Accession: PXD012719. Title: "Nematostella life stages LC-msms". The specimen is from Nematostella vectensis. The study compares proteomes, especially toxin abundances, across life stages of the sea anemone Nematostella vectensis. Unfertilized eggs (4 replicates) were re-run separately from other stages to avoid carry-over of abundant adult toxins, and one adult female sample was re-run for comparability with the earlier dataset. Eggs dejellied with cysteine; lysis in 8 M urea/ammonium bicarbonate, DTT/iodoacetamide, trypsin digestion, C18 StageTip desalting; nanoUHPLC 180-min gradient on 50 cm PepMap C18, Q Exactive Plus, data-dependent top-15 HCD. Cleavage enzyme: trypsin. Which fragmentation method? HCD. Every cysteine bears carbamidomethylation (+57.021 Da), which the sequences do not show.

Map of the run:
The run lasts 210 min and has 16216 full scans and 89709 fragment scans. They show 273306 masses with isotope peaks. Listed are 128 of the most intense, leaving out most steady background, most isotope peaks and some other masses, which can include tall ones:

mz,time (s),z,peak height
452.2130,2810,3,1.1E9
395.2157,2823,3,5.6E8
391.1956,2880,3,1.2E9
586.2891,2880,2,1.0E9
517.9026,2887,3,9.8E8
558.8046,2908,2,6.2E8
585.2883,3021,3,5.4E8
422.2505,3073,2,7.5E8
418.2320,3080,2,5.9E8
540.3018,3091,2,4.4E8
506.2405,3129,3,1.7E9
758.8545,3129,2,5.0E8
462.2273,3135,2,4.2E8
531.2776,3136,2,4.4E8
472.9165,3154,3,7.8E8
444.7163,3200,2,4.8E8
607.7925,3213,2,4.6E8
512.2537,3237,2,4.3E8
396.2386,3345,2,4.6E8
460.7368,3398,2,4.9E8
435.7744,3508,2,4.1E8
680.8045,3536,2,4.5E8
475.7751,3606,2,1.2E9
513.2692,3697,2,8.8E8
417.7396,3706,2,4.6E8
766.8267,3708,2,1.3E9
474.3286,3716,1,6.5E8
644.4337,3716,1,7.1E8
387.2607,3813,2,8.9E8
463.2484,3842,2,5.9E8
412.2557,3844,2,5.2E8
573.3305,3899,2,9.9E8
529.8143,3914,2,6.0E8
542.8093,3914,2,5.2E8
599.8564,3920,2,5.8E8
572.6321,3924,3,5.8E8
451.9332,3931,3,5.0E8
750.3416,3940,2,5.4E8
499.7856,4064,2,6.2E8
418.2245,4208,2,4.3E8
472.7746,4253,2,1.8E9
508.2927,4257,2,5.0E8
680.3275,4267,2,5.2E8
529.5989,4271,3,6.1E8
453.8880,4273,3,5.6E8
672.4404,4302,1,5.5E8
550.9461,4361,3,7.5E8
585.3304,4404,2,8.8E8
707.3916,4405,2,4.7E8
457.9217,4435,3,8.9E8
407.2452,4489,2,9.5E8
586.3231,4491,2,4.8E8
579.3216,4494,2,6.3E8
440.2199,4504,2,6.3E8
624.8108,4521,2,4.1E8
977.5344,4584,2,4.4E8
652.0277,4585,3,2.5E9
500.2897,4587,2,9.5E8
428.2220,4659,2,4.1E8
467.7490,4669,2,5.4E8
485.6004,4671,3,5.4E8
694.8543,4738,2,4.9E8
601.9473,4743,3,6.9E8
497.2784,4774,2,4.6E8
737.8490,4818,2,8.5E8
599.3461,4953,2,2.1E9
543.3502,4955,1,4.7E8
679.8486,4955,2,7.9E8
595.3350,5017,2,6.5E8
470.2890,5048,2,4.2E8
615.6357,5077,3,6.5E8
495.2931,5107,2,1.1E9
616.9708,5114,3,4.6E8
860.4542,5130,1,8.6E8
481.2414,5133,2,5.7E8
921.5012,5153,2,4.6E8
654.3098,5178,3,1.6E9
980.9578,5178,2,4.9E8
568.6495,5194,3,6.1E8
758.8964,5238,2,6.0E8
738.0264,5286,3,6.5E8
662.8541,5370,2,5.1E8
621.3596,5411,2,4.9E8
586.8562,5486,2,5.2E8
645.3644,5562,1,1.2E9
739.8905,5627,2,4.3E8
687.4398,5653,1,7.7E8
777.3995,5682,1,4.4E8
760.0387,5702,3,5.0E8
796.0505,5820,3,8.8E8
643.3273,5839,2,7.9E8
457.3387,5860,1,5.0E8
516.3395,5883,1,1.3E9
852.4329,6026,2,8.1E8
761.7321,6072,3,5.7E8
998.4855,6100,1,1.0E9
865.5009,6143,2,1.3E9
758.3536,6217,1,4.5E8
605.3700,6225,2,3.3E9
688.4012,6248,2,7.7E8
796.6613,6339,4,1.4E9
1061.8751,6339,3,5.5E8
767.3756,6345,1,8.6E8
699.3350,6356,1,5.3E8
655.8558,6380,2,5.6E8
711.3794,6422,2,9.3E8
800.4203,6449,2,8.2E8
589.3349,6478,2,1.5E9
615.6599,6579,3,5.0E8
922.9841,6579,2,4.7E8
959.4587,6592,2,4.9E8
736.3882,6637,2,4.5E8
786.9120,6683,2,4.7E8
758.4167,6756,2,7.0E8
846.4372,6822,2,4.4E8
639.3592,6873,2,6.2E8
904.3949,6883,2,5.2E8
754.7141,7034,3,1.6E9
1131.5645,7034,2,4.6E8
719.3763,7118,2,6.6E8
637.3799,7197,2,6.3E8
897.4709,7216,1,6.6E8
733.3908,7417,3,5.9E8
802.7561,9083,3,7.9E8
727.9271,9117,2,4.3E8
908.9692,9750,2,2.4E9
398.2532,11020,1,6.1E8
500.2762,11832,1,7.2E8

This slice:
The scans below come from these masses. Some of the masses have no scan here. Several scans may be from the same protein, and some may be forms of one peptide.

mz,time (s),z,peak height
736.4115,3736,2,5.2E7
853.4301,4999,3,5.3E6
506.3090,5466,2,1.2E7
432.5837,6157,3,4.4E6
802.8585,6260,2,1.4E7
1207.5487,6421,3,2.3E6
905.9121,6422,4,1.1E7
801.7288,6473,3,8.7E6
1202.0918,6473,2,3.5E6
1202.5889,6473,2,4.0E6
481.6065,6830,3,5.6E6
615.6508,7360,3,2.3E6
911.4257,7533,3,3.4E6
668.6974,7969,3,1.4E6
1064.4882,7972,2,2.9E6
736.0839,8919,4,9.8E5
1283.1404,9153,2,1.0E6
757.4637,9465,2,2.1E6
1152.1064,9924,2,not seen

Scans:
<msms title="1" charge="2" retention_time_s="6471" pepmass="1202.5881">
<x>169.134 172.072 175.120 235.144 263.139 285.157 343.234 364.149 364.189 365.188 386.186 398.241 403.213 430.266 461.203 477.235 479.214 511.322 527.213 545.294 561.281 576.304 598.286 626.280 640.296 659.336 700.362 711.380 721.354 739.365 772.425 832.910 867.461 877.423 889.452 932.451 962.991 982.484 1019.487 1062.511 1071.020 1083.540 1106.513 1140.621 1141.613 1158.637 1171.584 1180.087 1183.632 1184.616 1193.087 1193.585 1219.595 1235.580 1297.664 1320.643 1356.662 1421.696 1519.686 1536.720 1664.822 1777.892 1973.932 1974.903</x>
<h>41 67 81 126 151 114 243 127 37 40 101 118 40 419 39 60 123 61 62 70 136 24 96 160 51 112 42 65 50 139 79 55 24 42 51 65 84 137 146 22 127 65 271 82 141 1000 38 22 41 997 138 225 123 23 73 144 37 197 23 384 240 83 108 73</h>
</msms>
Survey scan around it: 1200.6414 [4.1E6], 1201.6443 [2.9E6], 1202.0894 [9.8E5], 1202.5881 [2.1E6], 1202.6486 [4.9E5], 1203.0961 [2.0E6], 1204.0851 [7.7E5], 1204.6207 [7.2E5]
Putative peptide: YVTDFLKDTTLSSCLNDSPVK at M+1
Assignment confidence: 99%
Fragment annotation: 235.144 is a_2, 263.139 is b_2, 343.234 is y_3, 364.149 is internal TDF, 364.189 is b_3, 430.266 is y_4, 461.203 is b_4-H2O, 477.235 is internal TDFL, 479.214 is b_4, 545.294 is y_5, 598.286 is a_5, 626.280 is b_5, 659.336 is y_6, 721.354 is b_6-H2O, 739.365 is b_6, 772.425 is y_7, 832.910 is y_15 2+, 867.461 is b_7, 889.452 is y_16 2+, 932.451 is y_8, 962.991 is y_17 2+, 982.484 is b_8, 1019.487 is y_9, 1062.511 is y_19-NH3 2+, 1071.020 is y_19 2+, 1083.540 is b_9, 1106.513 is y_10, 1193.087 is prec-H2O 2+, 1193.585 is prec-NH3 2+, 1219.595 is y_11, 1297.664 is b_11, 1320.643 is y_12, 1421.696 is y_13, 1519.686 is y_14-NH3, 1536.720 is y_14, 1664.822 is y_15, 1777.892 is y_16, 1973.932 is b_17

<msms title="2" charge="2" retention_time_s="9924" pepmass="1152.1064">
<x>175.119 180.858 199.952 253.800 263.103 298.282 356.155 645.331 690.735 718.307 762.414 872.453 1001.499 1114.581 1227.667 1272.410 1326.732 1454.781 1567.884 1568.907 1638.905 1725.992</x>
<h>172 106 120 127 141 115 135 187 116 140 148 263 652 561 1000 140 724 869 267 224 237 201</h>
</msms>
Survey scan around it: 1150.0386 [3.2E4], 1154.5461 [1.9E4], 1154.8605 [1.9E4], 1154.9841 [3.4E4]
Putative peptide: unknown

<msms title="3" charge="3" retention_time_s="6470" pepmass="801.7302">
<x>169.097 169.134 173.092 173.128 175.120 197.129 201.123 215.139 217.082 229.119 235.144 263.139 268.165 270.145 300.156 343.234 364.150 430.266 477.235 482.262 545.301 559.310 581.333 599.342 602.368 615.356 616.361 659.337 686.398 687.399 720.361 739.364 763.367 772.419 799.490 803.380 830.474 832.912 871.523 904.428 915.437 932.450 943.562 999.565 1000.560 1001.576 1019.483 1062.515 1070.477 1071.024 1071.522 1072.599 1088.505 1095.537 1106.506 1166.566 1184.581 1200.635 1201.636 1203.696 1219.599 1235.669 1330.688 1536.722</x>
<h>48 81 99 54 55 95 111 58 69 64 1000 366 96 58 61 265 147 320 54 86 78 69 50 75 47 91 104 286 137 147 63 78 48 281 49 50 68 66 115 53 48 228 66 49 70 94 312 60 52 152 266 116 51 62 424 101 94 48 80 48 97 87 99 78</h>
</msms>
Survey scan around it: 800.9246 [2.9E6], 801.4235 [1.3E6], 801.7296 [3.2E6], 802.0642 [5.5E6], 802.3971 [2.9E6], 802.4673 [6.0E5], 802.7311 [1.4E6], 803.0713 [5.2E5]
Putative peptide: YVTDFLKDTTLSSCLNDSPVK
Assignment confidence: 99%
Fragment annotation: 169.134 is internal PV-CO, 173.128 is internal VT-CO, 197.129 is internal PV, 201.123 is internal VT, 215.139 is internal TL, 217.082 is internal TD, 235.144 is a_2, 263.139 is b_2, 343.234 is y_3, 364.150 is internal TDF, 430.266 is y_4, 477.235 is internal TDFL, 659.337 is y_6, 739.364 is b_6, 772.419 is y_7, 832.912 is y_15 2+, 932.450 is y_8, 1019.483 is y_9, 1062.515 is y_19-NH3 2+, 1071.024 is y_19 2+, 1071.522 is y_19 2+ 13C, 1088.505 is y_10-H2O, 1106.506 is y_10, 1166.566 is b_10-H2O, 1184.581 is b_10, 1219.599 is y_11, 1536.722 is y_14

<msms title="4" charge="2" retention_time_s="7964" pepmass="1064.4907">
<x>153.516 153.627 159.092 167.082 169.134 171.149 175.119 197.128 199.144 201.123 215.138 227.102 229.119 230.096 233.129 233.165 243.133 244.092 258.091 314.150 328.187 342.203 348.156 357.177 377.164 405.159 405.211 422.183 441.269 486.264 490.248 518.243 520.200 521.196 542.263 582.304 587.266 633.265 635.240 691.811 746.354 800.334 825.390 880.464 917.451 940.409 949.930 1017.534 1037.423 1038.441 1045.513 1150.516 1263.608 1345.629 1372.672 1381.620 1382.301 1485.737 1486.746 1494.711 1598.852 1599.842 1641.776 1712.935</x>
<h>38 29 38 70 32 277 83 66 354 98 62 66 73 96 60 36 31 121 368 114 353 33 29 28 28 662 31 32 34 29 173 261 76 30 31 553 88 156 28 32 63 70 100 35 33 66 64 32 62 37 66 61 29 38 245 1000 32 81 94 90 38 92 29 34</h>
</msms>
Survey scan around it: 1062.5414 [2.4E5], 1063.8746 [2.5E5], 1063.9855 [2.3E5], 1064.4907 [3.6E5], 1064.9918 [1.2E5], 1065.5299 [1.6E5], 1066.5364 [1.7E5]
Putative peptide: unidentified

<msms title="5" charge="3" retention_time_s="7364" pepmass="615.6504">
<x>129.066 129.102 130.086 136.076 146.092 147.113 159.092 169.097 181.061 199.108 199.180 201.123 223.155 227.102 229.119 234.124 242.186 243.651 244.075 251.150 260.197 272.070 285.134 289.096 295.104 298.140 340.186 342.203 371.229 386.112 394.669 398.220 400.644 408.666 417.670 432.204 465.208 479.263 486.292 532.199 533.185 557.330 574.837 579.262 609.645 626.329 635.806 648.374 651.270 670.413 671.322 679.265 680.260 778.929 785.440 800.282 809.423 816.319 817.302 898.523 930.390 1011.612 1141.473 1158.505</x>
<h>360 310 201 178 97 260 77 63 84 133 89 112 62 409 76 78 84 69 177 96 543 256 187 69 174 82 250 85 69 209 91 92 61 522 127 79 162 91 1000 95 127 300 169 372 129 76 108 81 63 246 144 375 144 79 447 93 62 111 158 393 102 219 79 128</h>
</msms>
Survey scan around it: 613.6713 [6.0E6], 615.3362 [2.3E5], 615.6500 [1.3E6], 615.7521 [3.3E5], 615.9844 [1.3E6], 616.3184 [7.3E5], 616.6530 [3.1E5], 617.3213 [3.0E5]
Putative peptide: QCNFFHLLDLAPELK
Assignment confidence: 99%
Fragment annotation: 129.102 is y_1-H2O, 130.086 is y_1-NH3, 147.113 is y_1, 169.097 is internal AP, 199.108 is internal PE-CO, 201.123 is internal LD-CO, 223.155 is internal HL-CO, 227.102 is internal PE, 229.119 is internal LD, 242.186 is y_2-H2O, 243.651 is y_4 2+, 251.150 is internal HL, 260.197 is y_2, 272.070 is b_2-NH3, 285.134 is internal FH, 289.096 is b_2, 298.140 is internal APE, 340.186 is internal PEL, 342.203 is internal LLD, 371.229 is y_3-H2O, 386.112 is b_3-NH3, 398.220 is internal FHL, 408.666 is b_6-H2O 2+, 417.670 is b_6 2+, 432.204 is internal FFH, 465.208 is b_7-H2O 2+, 479.263 is internal HLLD, 486.292 is y_4, 532.199 is b_4-H2O, 533.185 is b_4-NH3, 557.330 is y_5, 574.837 is y_10 2+, 579.262 is b_9-H2O 2+, 609.645 is prec-H2O 3+, 635.806 is b_10-H2O 2+, 648.374 is y_11 2+, 670.413 is y_6, 671.322 is b_11-H2O 2+, 679.265 is b_5-H2O, 778.929 is y_13 2+, 785.440 is y_7, 816.319 is b_6-H2O, 817.302 is b_6-NH3, 898.523 is y_8, 930.390 is b_7-NH3, 1011.612 is y_9, 1158.505 is b_9-NH3

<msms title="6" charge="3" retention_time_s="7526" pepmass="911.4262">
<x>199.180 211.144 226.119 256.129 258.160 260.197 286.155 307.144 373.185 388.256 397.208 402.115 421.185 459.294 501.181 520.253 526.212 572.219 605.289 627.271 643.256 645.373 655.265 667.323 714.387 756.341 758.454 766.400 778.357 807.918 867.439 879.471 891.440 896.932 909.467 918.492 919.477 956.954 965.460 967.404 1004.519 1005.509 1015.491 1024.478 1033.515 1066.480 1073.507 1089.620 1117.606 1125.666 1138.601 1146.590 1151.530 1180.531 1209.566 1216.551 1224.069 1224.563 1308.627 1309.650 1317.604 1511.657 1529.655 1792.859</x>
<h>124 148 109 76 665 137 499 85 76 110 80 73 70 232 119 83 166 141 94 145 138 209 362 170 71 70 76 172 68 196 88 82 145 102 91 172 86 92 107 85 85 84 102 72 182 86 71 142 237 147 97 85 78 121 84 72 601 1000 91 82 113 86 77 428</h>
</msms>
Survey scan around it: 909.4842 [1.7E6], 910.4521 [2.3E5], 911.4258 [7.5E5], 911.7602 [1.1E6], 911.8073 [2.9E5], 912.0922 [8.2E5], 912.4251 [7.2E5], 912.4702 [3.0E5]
Putative peptide: VWSTDDVHPQEEYLDCLWAQIK
Assignment confidence: 99%
Fragment annotation: 226.119 is internal PQ, 258.160 is a_2, 260.197 is y_2, 286.155 is b_2, 373.185 is b_3, 388.256 is y_3, 459.294 is y_4, 645.373 is y_5, 758.454 is y_6, 896.932 is y_14 2+, 918.492 is y_7, 956.954 is y_15-NH3 2+, 965.460 is y_15 2+, 1015.491 is y_8-H2O, 1033.515 is y_8, 1146.590 is y_9, 1180.531 is y_19 2+, 1224.069 is y_20 2+, 1224.563 is y_20 2+ 13C, 1309.650 is y_10, 1792.859 is y_14

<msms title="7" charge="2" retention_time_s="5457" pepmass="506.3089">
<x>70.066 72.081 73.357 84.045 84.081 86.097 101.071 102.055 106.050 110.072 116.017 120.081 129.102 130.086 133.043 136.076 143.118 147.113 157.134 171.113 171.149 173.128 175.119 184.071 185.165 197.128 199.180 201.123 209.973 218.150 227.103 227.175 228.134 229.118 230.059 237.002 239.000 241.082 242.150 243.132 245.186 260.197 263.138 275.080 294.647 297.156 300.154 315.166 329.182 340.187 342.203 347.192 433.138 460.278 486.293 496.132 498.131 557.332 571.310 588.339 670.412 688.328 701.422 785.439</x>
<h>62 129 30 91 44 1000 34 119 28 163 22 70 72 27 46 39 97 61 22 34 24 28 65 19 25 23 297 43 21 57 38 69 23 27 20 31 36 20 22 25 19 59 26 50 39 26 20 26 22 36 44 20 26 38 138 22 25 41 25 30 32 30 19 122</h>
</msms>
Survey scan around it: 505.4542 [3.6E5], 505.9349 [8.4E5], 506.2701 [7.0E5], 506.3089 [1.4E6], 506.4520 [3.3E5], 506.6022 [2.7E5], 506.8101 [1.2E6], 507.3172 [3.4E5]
Against scan 5, this peptide measures about 833.33 Da lighter. The peaks in common include scan 5's y_1, y_2, y_4, y_5, y_6 and y_7.
Putative peptide: LLDLAPELK
Assignment confidence: 99%
Fragment annotation: 70.066 is immonium P, 84.045 is immonium E-H2O, 84.081 is immonium K-NH3, 86.097 is immonium L/I, 102.055 is immonium E, 129.102 is y_1-H2O, 130.086 is y_1-NH3, 147.113 is y_1, 199.180 is a_2, 201.123 is internal LD-CO, 227.103 is internal PE, 227.175 is b_2, 229.118 is internal LD, 243.132 is internal EL, 260.197 is y_2, 300.154 is internal DLA, 340.187 is internal PEL, 342.203 is b_3, 486.293 is y_4, 557.332 is y_5, 670.412 is y_6, 785.439 is y_7

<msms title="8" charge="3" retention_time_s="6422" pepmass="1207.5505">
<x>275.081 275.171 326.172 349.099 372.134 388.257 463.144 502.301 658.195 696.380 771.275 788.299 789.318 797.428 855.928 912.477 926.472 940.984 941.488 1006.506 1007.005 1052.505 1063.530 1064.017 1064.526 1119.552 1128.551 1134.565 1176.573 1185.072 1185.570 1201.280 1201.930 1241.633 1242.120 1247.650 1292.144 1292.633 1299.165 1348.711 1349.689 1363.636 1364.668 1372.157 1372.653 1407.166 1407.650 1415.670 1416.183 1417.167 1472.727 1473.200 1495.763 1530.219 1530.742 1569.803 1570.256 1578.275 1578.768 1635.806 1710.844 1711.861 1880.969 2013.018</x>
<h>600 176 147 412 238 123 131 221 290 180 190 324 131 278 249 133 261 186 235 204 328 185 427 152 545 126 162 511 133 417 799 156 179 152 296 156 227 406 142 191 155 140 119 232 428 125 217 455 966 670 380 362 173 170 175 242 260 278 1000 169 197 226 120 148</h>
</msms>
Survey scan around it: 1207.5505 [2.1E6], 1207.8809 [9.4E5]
Putative peptide: GMCNPDLSCTINQDMGLGSAFTIAHETGHNLGAK at M+3
Assignment confidence: 70%
Next best: GMCNPDLSCTINQ[+0.9840]DMGLGSAFTIAHETGHNLGAK at M+2 (15%); GMCNPDLSCTIN[+0.9840]QDMGLGSAFTIAHETGHNLGAK at M+2 (15%)
Fragment annotation for the first candidate: 275.081 is internal CN, 275.171 is y_3, 326.172 is internal PDL, 349.099 is b_3, 372.134 is internal CNP, 388.257 is y_4, 463.144 is b_4, 502.301 is y_5, 658.195 is b_6-NH3, 696.380 is y_7, 771.275 is b_7-NH3, 788.299 is b_7, 797.428 is y_8, 855.928 is y_17 2+, 912.477 is y_18 2+, 926.472 is y_9, 940.984 is y_19 2+, 941.488 is y_19 2+ 13C, 1006.506 is y_20 2+, 1007.005 is y_20 2+ 13C, 1063.530 is y_10, 1064.017 is y_21 2+, 1064.526 is y_21 2+ 13C, 1119.552 is y_22-NH3 2+, 1134.565 is y_11, 1176.573 is y_23-NH3 2+, 1185.072 is y_23 2+, 1185.570 is y_23 2+ 13C, 1247.650 is y_12, 1292.144 is y_25 2+, 1348.711 is y_13, 1363.636 is y_26-NH3 2+, 1372.157 is y_26 2+, 1372.653 is y_26 2+ 13C, 1407.166 is y_27-NH3 2+, 1415.670 is y_27 2+, 1416.183 is y_27 2+ 13C, 1495.763 is y_14, 1635.806 is y_16-H2O, 1710.844 is y_17, 1711.861 is y_17 13C, 1880.969 is y_19

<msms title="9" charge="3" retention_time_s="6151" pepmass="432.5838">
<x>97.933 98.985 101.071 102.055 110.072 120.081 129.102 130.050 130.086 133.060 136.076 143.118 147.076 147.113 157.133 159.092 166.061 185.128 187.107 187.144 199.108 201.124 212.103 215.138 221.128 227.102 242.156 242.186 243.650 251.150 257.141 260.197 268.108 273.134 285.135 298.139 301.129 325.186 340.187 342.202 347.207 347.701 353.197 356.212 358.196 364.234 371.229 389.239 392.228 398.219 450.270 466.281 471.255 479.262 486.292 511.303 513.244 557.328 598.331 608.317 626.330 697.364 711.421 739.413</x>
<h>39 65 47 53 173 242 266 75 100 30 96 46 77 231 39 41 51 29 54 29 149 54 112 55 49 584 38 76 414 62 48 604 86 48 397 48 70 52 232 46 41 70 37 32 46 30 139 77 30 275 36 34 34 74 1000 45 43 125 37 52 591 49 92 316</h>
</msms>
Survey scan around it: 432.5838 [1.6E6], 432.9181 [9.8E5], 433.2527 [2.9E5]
Compared with scan 7, this peptide measures about 284.13 Da heavier. The peaks in common include scan 7's y_1, y_2, y_4 and y_5. Moved by the same mass: scan 7's b_2 to 511.303 (b_4 here), b_3 to 626.330 (b_5 here).
Putative peptide: FHLLDLAPELK
Assignment confidence: 99%
Fragment annotation: 102.055 is immonium E, 110.072 is immonium H, 120.081 is immonium F, 129.102 is y_1-H2O, 130.086 is y_1-NH3, 147.113 is y_1, 157.133 is internal LA-CO, 185.128 is internal LA, 199.108 is internal PE-CO, 227.102 is internal PE, 242.186 is y_2-H2O, 243.650 is y_4 2+, 251.150 is internal HL, 257.141 is a_2, 260.197 is y_2, 285.135 is b_2, 298.139 is internal APE, 340.187 is internal PEL, 342.202 is internal LLD, 364.234 is internal HLL, 371.229 is y_3-H2O, 389.239 is y_3, 398.219 is b_3, 479.262 is internal HLLD, 486.292 is y_4, 511.303 is b_4, 557.328 is y_5, 598.331 is a_5, 608.317 is b_5-H2O, 626.330 is b_5, 711.421 is a_6, 739.413 is b_6

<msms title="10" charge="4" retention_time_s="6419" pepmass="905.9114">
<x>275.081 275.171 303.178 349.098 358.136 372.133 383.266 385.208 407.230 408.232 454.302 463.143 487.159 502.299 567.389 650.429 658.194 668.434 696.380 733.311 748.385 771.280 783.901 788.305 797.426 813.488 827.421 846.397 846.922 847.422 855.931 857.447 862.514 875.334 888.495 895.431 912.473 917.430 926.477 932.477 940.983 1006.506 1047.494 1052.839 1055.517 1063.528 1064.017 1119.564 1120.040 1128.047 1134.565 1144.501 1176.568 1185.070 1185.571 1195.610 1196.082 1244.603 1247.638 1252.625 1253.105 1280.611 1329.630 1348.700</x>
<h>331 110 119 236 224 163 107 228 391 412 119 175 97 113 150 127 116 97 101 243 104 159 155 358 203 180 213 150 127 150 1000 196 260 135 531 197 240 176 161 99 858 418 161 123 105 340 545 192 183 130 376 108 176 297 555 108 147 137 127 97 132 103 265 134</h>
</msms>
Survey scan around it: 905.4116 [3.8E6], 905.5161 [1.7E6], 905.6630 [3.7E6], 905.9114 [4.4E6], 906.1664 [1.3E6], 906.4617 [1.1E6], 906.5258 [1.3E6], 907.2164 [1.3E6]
Putative peptide: GMCNPDLSCTINQDMGLGSAFTIAHETGHNLGAK at M+3
Assignment confidence: 75%
Next best: GMCNPDLSCTIN[+0.9840]QDMGLGSAFTIAHETGHNLGAK at M+2 (20%)
Fragment annotation for the first candidate: 275.081 is internal CN, 275.171 is y_3, 349.098 is b_3, 358.136 is internal NQD, 372.133 is internal CNP, 463.143 is b_4, 487.159 is internal CNPD, 502.299 is y_5, 658.194 is b_6-NH3, 696.380 is y_7, 748.385 is y_14 2+, 771.280 is b_7-NH3, 783.901 is y_15 2+, 788.305 is b_7, 797.426 is y_8, 827.421 is y_16 2+, 846.922 is y_17-H2O 2+, 847.422 is y_17-NH3 2+, 855.931 is y_17 2+, 875.334 is b_8, 912.473 is y_18 2+, 926.477 is y_9, 932.477 is y_19-NH3 2+, 940.983 is y_19 2+, 1006.506 is y_20 2+, 1063.528 is y_10, 1064.017 is y_21 2+, 1128.047 is y_22 2+, 1134.565 is y_11, 1185.070 is y_23 2+, 1185.571 is y_23 2+ 13C, 1247.638 is y_12, 1348.700 is y_13

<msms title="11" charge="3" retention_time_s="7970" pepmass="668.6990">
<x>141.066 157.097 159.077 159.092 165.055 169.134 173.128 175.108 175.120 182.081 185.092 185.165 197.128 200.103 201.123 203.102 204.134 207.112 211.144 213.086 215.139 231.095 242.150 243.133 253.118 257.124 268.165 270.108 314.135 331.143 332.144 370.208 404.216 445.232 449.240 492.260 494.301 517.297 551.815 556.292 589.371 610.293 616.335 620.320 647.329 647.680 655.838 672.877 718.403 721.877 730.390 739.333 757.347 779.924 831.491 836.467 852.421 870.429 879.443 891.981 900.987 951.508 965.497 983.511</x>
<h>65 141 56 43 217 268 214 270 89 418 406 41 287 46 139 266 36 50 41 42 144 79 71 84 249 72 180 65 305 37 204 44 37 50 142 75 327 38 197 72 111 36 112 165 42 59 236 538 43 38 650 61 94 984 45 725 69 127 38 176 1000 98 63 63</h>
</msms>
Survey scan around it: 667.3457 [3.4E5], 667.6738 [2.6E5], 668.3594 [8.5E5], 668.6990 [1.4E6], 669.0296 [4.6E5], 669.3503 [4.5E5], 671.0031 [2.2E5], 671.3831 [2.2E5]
Putative peptide: TTEIVDIEDRLESLITR at M+1
Assignment confidence: 90%
Fragment annotation: 173.128 is internal SL-CO, 175.108 is a_2, 175.120 is y_1, 185.092 is b_2-H2O, 197.128 is internal IT-H2O, 201.123 is internal SL, 203.102 is b_2, 213.086 is internal TE-H2O, 215.139 is internal IT, 231.095 is internal TE, 243.133 is internal EI, 314.135 is b_3-H2O, 332.144 is b_3, 445.232 is b_4, 494.301 is y_8 2+, 551.815 is y_9 2+, 589.371 is y_5, 616.335 is y_10 2+, 672.877 is y_11 2+, 718.403 is y_6, 721.877 is y_12-NH3 2+, 730.390 is y_12 2+, 779.924 is y_13 2+, 831.491 is y_7, 836.467 is y_14 2+, 891.981 is y_15-H2O 2+, 900.987 is y_15 2+, 951.508 is y_16 2+

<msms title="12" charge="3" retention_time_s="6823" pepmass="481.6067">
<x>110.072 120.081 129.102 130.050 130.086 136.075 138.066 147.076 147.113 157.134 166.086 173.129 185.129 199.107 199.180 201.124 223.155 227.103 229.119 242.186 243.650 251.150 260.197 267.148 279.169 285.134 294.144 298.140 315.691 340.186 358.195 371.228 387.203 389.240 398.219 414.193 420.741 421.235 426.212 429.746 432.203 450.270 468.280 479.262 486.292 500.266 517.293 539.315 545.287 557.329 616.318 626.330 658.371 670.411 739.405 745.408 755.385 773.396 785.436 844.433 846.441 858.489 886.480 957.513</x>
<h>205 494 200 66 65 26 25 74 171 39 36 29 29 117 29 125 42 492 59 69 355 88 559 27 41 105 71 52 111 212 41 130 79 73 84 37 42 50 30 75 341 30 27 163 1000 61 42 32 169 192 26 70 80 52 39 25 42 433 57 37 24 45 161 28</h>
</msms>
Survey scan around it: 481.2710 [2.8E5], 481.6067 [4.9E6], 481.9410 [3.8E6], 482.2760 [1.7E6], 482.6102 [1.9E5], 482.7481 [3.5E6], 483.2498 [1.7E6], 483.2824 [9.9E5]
Relative to scan 9, this peptide measures about 147.07 Da heavier. The peaks in common include scan 9's y_1, y_2, y_3, y_4, y_4 2+ and y_5. Shifted by that mass: that scan's b_2 to 432.203 (b_3 here), b_3 to 545.287 (b_4 here), b_4 to 658.371 (b_5 here), b_5 to 773.396 (b_6 here), b_6 to 886.480 (b_7 here).
Putative peptide: FFHLLDLAPELK
Assignment confidence: 99%
Fragment annotation: 110.072 is immonium H, 120.081 is immonium F, 129.102 is y_1-H2O, 130.086 is y_1-NH3, 147.113 is y_1, 157.134 is internal LA-CO, 185.129 is internal LA, 199.107 is internal PE-CO, 201.124 is internal LD-CO, 223.155 is internal HL-CO, 227.103 is internal PE, 229.119 is internal LD, 242.186 is y_2-H2O, 243.650 is y_4 2+, 251.150 is internal HL, 260.197 is y_2, 267.148 is a_2, 279.169 is y_5 2+, 285.134 is internal FH, 298.140 is internal APE, 340.186 is internal PEL, 371.228 is y_3-H2O, 387.203 is b_6 2+, 389.240 is y_3, 398.219 is internal FHL, 414.193 is b_3-H2O, 432.203 is b_3, 468.280 is y_4-H2O, 479.262 is b_8 2+, 486.292 is y_4, 517.293 is a_4, 539.315 is y_5-H2O, 545.287 is b_4, 557.329 is y_5, 658.371 is b_5, 670.411 is y_6, 745.408 is a_6, 755.385 is b_6-H2O, 773.396 is b_6, 785.436 is y_7, 858.489 is a_7, 886.480 is b_7, 957.513 is b_8

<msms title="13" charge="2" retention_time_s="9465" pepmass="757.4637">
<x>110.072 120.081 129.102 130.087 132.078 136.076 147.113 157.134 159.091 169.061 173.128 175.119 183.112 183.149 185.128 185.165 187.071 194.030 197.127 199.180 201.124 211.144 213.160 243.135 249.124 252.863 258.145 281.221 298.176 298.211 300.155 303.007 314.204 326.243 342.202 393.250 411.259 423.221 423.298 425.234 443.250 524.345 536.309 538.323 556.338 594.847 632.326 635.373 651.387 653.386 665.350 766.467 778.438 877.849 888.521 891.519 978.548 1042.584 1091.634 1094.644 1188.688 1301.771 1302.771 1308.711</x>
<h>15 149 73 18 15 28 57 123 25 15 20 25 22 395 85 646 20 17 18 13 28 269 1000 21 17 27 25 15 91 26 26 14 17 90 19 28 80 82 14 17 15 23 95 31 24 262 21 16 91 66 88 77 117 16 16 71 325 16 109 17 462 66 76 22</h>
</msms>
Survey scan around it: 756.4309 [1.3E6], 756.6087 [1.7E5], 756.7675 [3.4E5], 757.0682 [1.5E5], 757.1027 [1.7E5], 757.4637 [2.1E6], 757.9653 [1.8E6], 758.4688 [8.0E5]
Putative peptide: VILPISLIELFEK
Assignment confidence: 99%
Fragment annotation: 120.081 is immonium F, 129.102 is y_1-H2O, 130.087 is y_1-NH3, 147.113 is y_1, 173.128 is internal IS-CO, 183.112 is internal IS-H2O, 183.149 is internal LP-CO, 185.165 is a_2, 201.124 is internal IS, 211.144 is internal LP, 213.160 is b_2, 243.135 is internal IE, 258.145 is y_2-H2O, 298.176 is internal PIS, 326.243 is b_3, 411.259 is internal LPIS, 423.221 is y_3, 423.298 is b_4, 443.250 is internal SLIE, 524.345 is internal PISLI, 536.309 is y_4, 594.847 is y_10 2+, 651.387 is y_11 2+, 653.386 is internal PISLIE, 665.350 is y_5, 778.438 is y_6, 891.519 is y_7, 978.548 is y_8, 1091.634 is y_9, 1188.688 is y_10, 1301.771 is y_11, 1302.771 is y_11 13C

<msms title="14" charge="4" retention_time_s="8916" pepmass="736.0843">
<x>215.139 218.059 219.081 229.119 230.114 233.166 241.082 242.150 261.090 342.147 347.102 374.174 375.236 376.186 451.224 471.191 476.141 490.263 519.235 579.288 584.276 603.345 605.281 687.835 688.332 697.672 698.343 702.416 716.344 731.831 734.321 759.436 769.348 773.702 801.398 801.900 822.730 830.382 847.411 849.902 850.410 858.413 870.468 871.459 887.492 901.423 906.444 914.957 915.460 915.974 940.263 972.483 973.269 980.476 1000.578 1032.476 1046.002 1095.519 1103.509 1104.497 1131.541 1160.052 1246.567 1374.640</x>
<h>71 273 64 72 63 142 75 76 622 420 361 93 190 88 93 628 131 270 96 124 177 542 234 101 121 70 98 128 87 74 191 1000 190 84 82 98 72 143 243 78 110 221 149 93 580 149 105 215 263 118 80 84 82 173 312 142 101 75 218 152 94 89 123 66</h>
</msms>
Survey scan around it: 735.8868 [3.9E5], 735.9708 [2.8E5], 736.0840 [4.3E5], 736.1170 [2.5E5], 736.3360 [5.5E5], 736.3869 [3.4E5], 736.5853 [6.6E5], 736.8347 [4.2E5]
Putative peptide: CGEEFLDMMINNIKDVMANHQFER
Assignment confidence: 99%
Fragment annotation: 218.059 is b_2, 347.102 is b_3, 376.186 is internal FLD, 451.224 is y_3, 476.141 is b_4, 579.288 is y_4, 687.835 is y_11 2+, 688.332 is y_11 2+ 13C, 697.672 is y_17 3+, 698.343 is y_5-H2O, 716.344 is y_5, 731.831 is prec-NH3 4+, 773.702 is y_19 3+, 801.398 is y_13 2+, 801.900 is y_13 2+ 13C, 822.730 is y_20 3+, 830.382 is y_6, 849.902 is y_14-NH3 2+, 850.410 is y_14-NH3 2+ 13C, 858.413 is y_14 2+, 901.423 is y_7, 906.444 is y_15-NH3 2+, 914.957 is y_15 2+, 915.460 is y_15 2+ 13C, 980.476 is y_16 2+, 1032.476 is y_8, 1046.002 is y_17 2+, 1103.509 is y_18 2+, 1104.497 is b_19-H2O 2+, 1131.541 is y_9, 1160.052 is y_19 2+, 1246.567 is y_10, 1374.640 is y_11

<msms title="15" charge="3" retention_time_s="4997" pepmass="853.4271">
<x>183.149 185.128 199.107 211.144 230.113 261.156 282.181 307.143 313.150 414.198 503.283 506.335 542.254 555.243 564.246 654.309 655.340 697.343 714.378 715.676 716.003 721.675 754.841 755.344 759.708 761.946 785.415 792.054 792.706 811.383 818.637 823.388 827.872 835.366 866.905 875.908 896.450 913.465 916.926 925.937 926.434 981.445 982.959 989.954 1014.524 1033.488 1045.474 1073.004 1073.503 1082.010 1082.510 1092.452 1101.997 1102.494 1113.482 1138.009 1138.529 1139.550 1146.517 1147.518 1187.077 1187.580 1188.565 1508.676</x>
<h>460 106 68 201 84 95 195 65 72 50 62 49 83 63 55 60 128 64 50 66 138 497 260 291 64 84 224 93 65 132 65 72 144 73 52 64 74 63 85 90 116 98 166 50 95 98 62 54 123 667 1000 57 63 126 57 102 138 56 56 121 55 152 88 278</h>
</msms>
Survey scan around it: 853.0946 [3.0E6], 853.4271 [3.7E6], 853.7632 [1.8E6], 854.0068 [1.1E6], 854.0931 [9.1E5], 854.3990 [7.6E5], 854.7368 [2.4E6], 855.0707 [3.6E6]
Putative peptide: LAPLPTNTQLPGQIYDRDEQCK at M+1
Assignment confidence: 99%
Fragment annotation: 185.128 is b_2, 282.181 is b_3, 307.143 is y_2, 313.150 is internal PTN, 414.198 is internal PTNT, 542.254 is internal PTNTQ, 564.246 is y_4, 655.340 is internal PTNTQL, 754.841 is y_12 2+, 755.344 is y_12 2+ 13C, 811.383 is y_13 2+, 835.366 is y_6, 866.905 is y_14-NH3 2+, 916.926 is y_15-H2O 2+, 925.937 is y_15 2+, 926.434 is y_15 2+ 13C, 982.959 is y_16 2+, 1033.488 is y_17 2+, 1073.004 is y_18-H2O 2+, 1073.503 is y_18-NH3 2+, 1082.010 is y_18 2+, 1082.510 is y_18 2+ 13C, 1187.077 is y_20 2+, 1187.580 is y_20 2+ 13C, 1508.676 is y_12

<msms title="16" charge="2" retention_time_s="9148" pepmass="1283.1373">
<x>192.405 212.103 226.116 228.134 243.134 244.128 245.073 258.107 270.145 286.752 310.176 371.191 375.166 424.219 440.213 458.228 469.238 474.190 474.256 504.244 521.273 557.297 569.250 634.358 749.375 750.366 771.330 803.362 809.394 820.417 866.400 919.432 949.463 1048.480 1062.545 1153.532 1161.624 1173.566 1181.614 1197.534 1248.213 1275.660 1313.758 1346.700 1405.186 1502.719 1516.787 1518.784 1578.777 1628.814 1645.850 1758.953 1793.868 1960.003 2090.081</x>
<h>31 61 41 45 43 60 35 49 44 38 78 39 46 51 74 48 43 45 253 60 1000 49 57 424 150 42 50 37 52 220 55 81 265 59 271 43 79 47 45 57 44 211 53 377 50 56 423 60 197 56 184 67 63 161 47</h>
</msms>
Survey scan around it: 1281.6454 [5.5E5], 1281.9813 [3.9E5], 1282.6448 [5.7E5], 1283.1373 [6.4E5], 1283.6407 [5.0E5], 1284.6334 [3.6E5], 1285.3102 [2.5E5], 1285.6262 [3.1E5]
Putative peptide: STSSLESNLEGLANVLEADLPNYK at M+1
Assignment confidence: 99%
Fragment annotation: 212.103 is internal PN, 228.134 is internal NL, 243.134 is internal LE, 258.107 is b_3-H2O, 310.176 is y_2, 371.191 is internal EGLA, 375.166 is internal PNY, 424.219 is y_3, 440.213 is internal DLPN, 458.228 is b_5-H2O, 504.244 is y_4-NH3, 521.273 is y_4, 634.358 is y_5, 749.375 is y_6, 820.417 is y_7, 919.432 is b_9, 949.463 is y_8, 1048.480 is b_10, 1062.545 is y_9, 1161.624 is y_10, 1275.660 is y_11, 1346.700 is y_12, 1502.719 is b_15, 1516.787 is y_14, 1628.814 is y_15-NH3, 1645.850 is y_15, 1758.953 is y_16, 1960.003 is y_18

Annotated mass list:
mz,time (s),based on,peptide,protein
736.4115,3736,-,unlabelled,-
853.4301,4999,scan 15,LAPLPTNTQLPGQIYDRDEQCK at M+1,Peptidase M12B domain-containing protein (A7SPX7)
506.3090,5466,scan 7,LLDLAPELK,Thiopurine S-methyltransferase (A7RJ34)
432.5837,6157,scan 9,FHLLDLAPELK,Thiopurine S-methyltransferase (A7RJ34)
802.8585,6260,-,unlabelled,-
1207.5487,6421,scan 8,GMCNPDLSCTINQDMGLGSAFTIAHETGHNLGAK at M+3 (uncertain),Peptidase M12B domain-containing protein (A7SPX7)
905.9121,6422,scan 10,GMCNPDLSCTINQDMGLGSAFTIAHETGHNLGAK at M+3 (uncertain),Peptidase M12B domain-containing protein (A7SPX7)
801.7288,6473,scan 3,YVTDFLKDTTLSSCLNDSPVK,Peptidase M12B domain-containing protein (A7SPX7)
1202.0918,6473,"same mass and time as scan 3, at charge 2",YVTDFLKDTTLSSCLNDSPVK,Peptidase M12B domain-containing protein (A7SPX7)
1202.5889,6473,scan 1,YVTDFLKDTTLSSCLNDSPVK at M+1,Peptidase M12B domain-containing protein (A7SPX7)
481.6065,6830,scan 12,FFHLLDLAPELK,Thiopurine S-methyltransferase (A7RJ34)
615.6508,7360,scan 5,QCNFFHLLDLAPELK,Thiopurine S-methyltransferase (A7RJ34)
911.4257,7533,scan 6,VWSTDDVHPQEEYLDCLWAQIK,Nuclear cap-binding protein subunit 1 (A7ST09)
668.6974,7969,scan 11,TTEIVDIEDRLESLITR at M+1,Nuclear cap-binding protein subunit 1 (A7ST09)
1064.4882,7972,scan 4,unlabelled,-
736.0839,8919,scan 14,CGEEFLDMMINNIKDVMANHQFER,Nuclear cap-binding protein subunit 1 (A7ST09)
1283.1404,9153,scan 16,STSSLESNLEGLANVLEADLPNYK at M+1,Nuclear cap-binding protein subunit 1 (A7ST09)
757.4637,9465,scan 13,VILPISLIELFEK,Nuclear cap-binding protein subunit 1 (A7ST09)
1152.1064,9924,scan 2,unlabelled,-

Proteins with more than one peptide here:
- Scans 1, 3, 8, 10 and 15: 3 peptides of Peptidase M12B domain-containing protein (NEMVEDRAFT_v1g126434, A7SPX7). These scans cover residues 130-163 and 198-240 of its 259 residues.
- Scans 5, 7, 9 and 12: 4 peptides of Thiopurine S-methyltransferase (NEMVEDRAFT_v1g83542, A7RJ34). These scans cover residues 84-98 of its 110 residues.
- Scans 6, 11, 13, 14 and 16: 5 peptides of Nuclear cap-binding protein subunit 1 (NEMVEDRAFT_v1g193215, A7ST09). These scans cover residues 22-38, 43-66, 101-124, 140-152 and 217-238 of its 804 residues.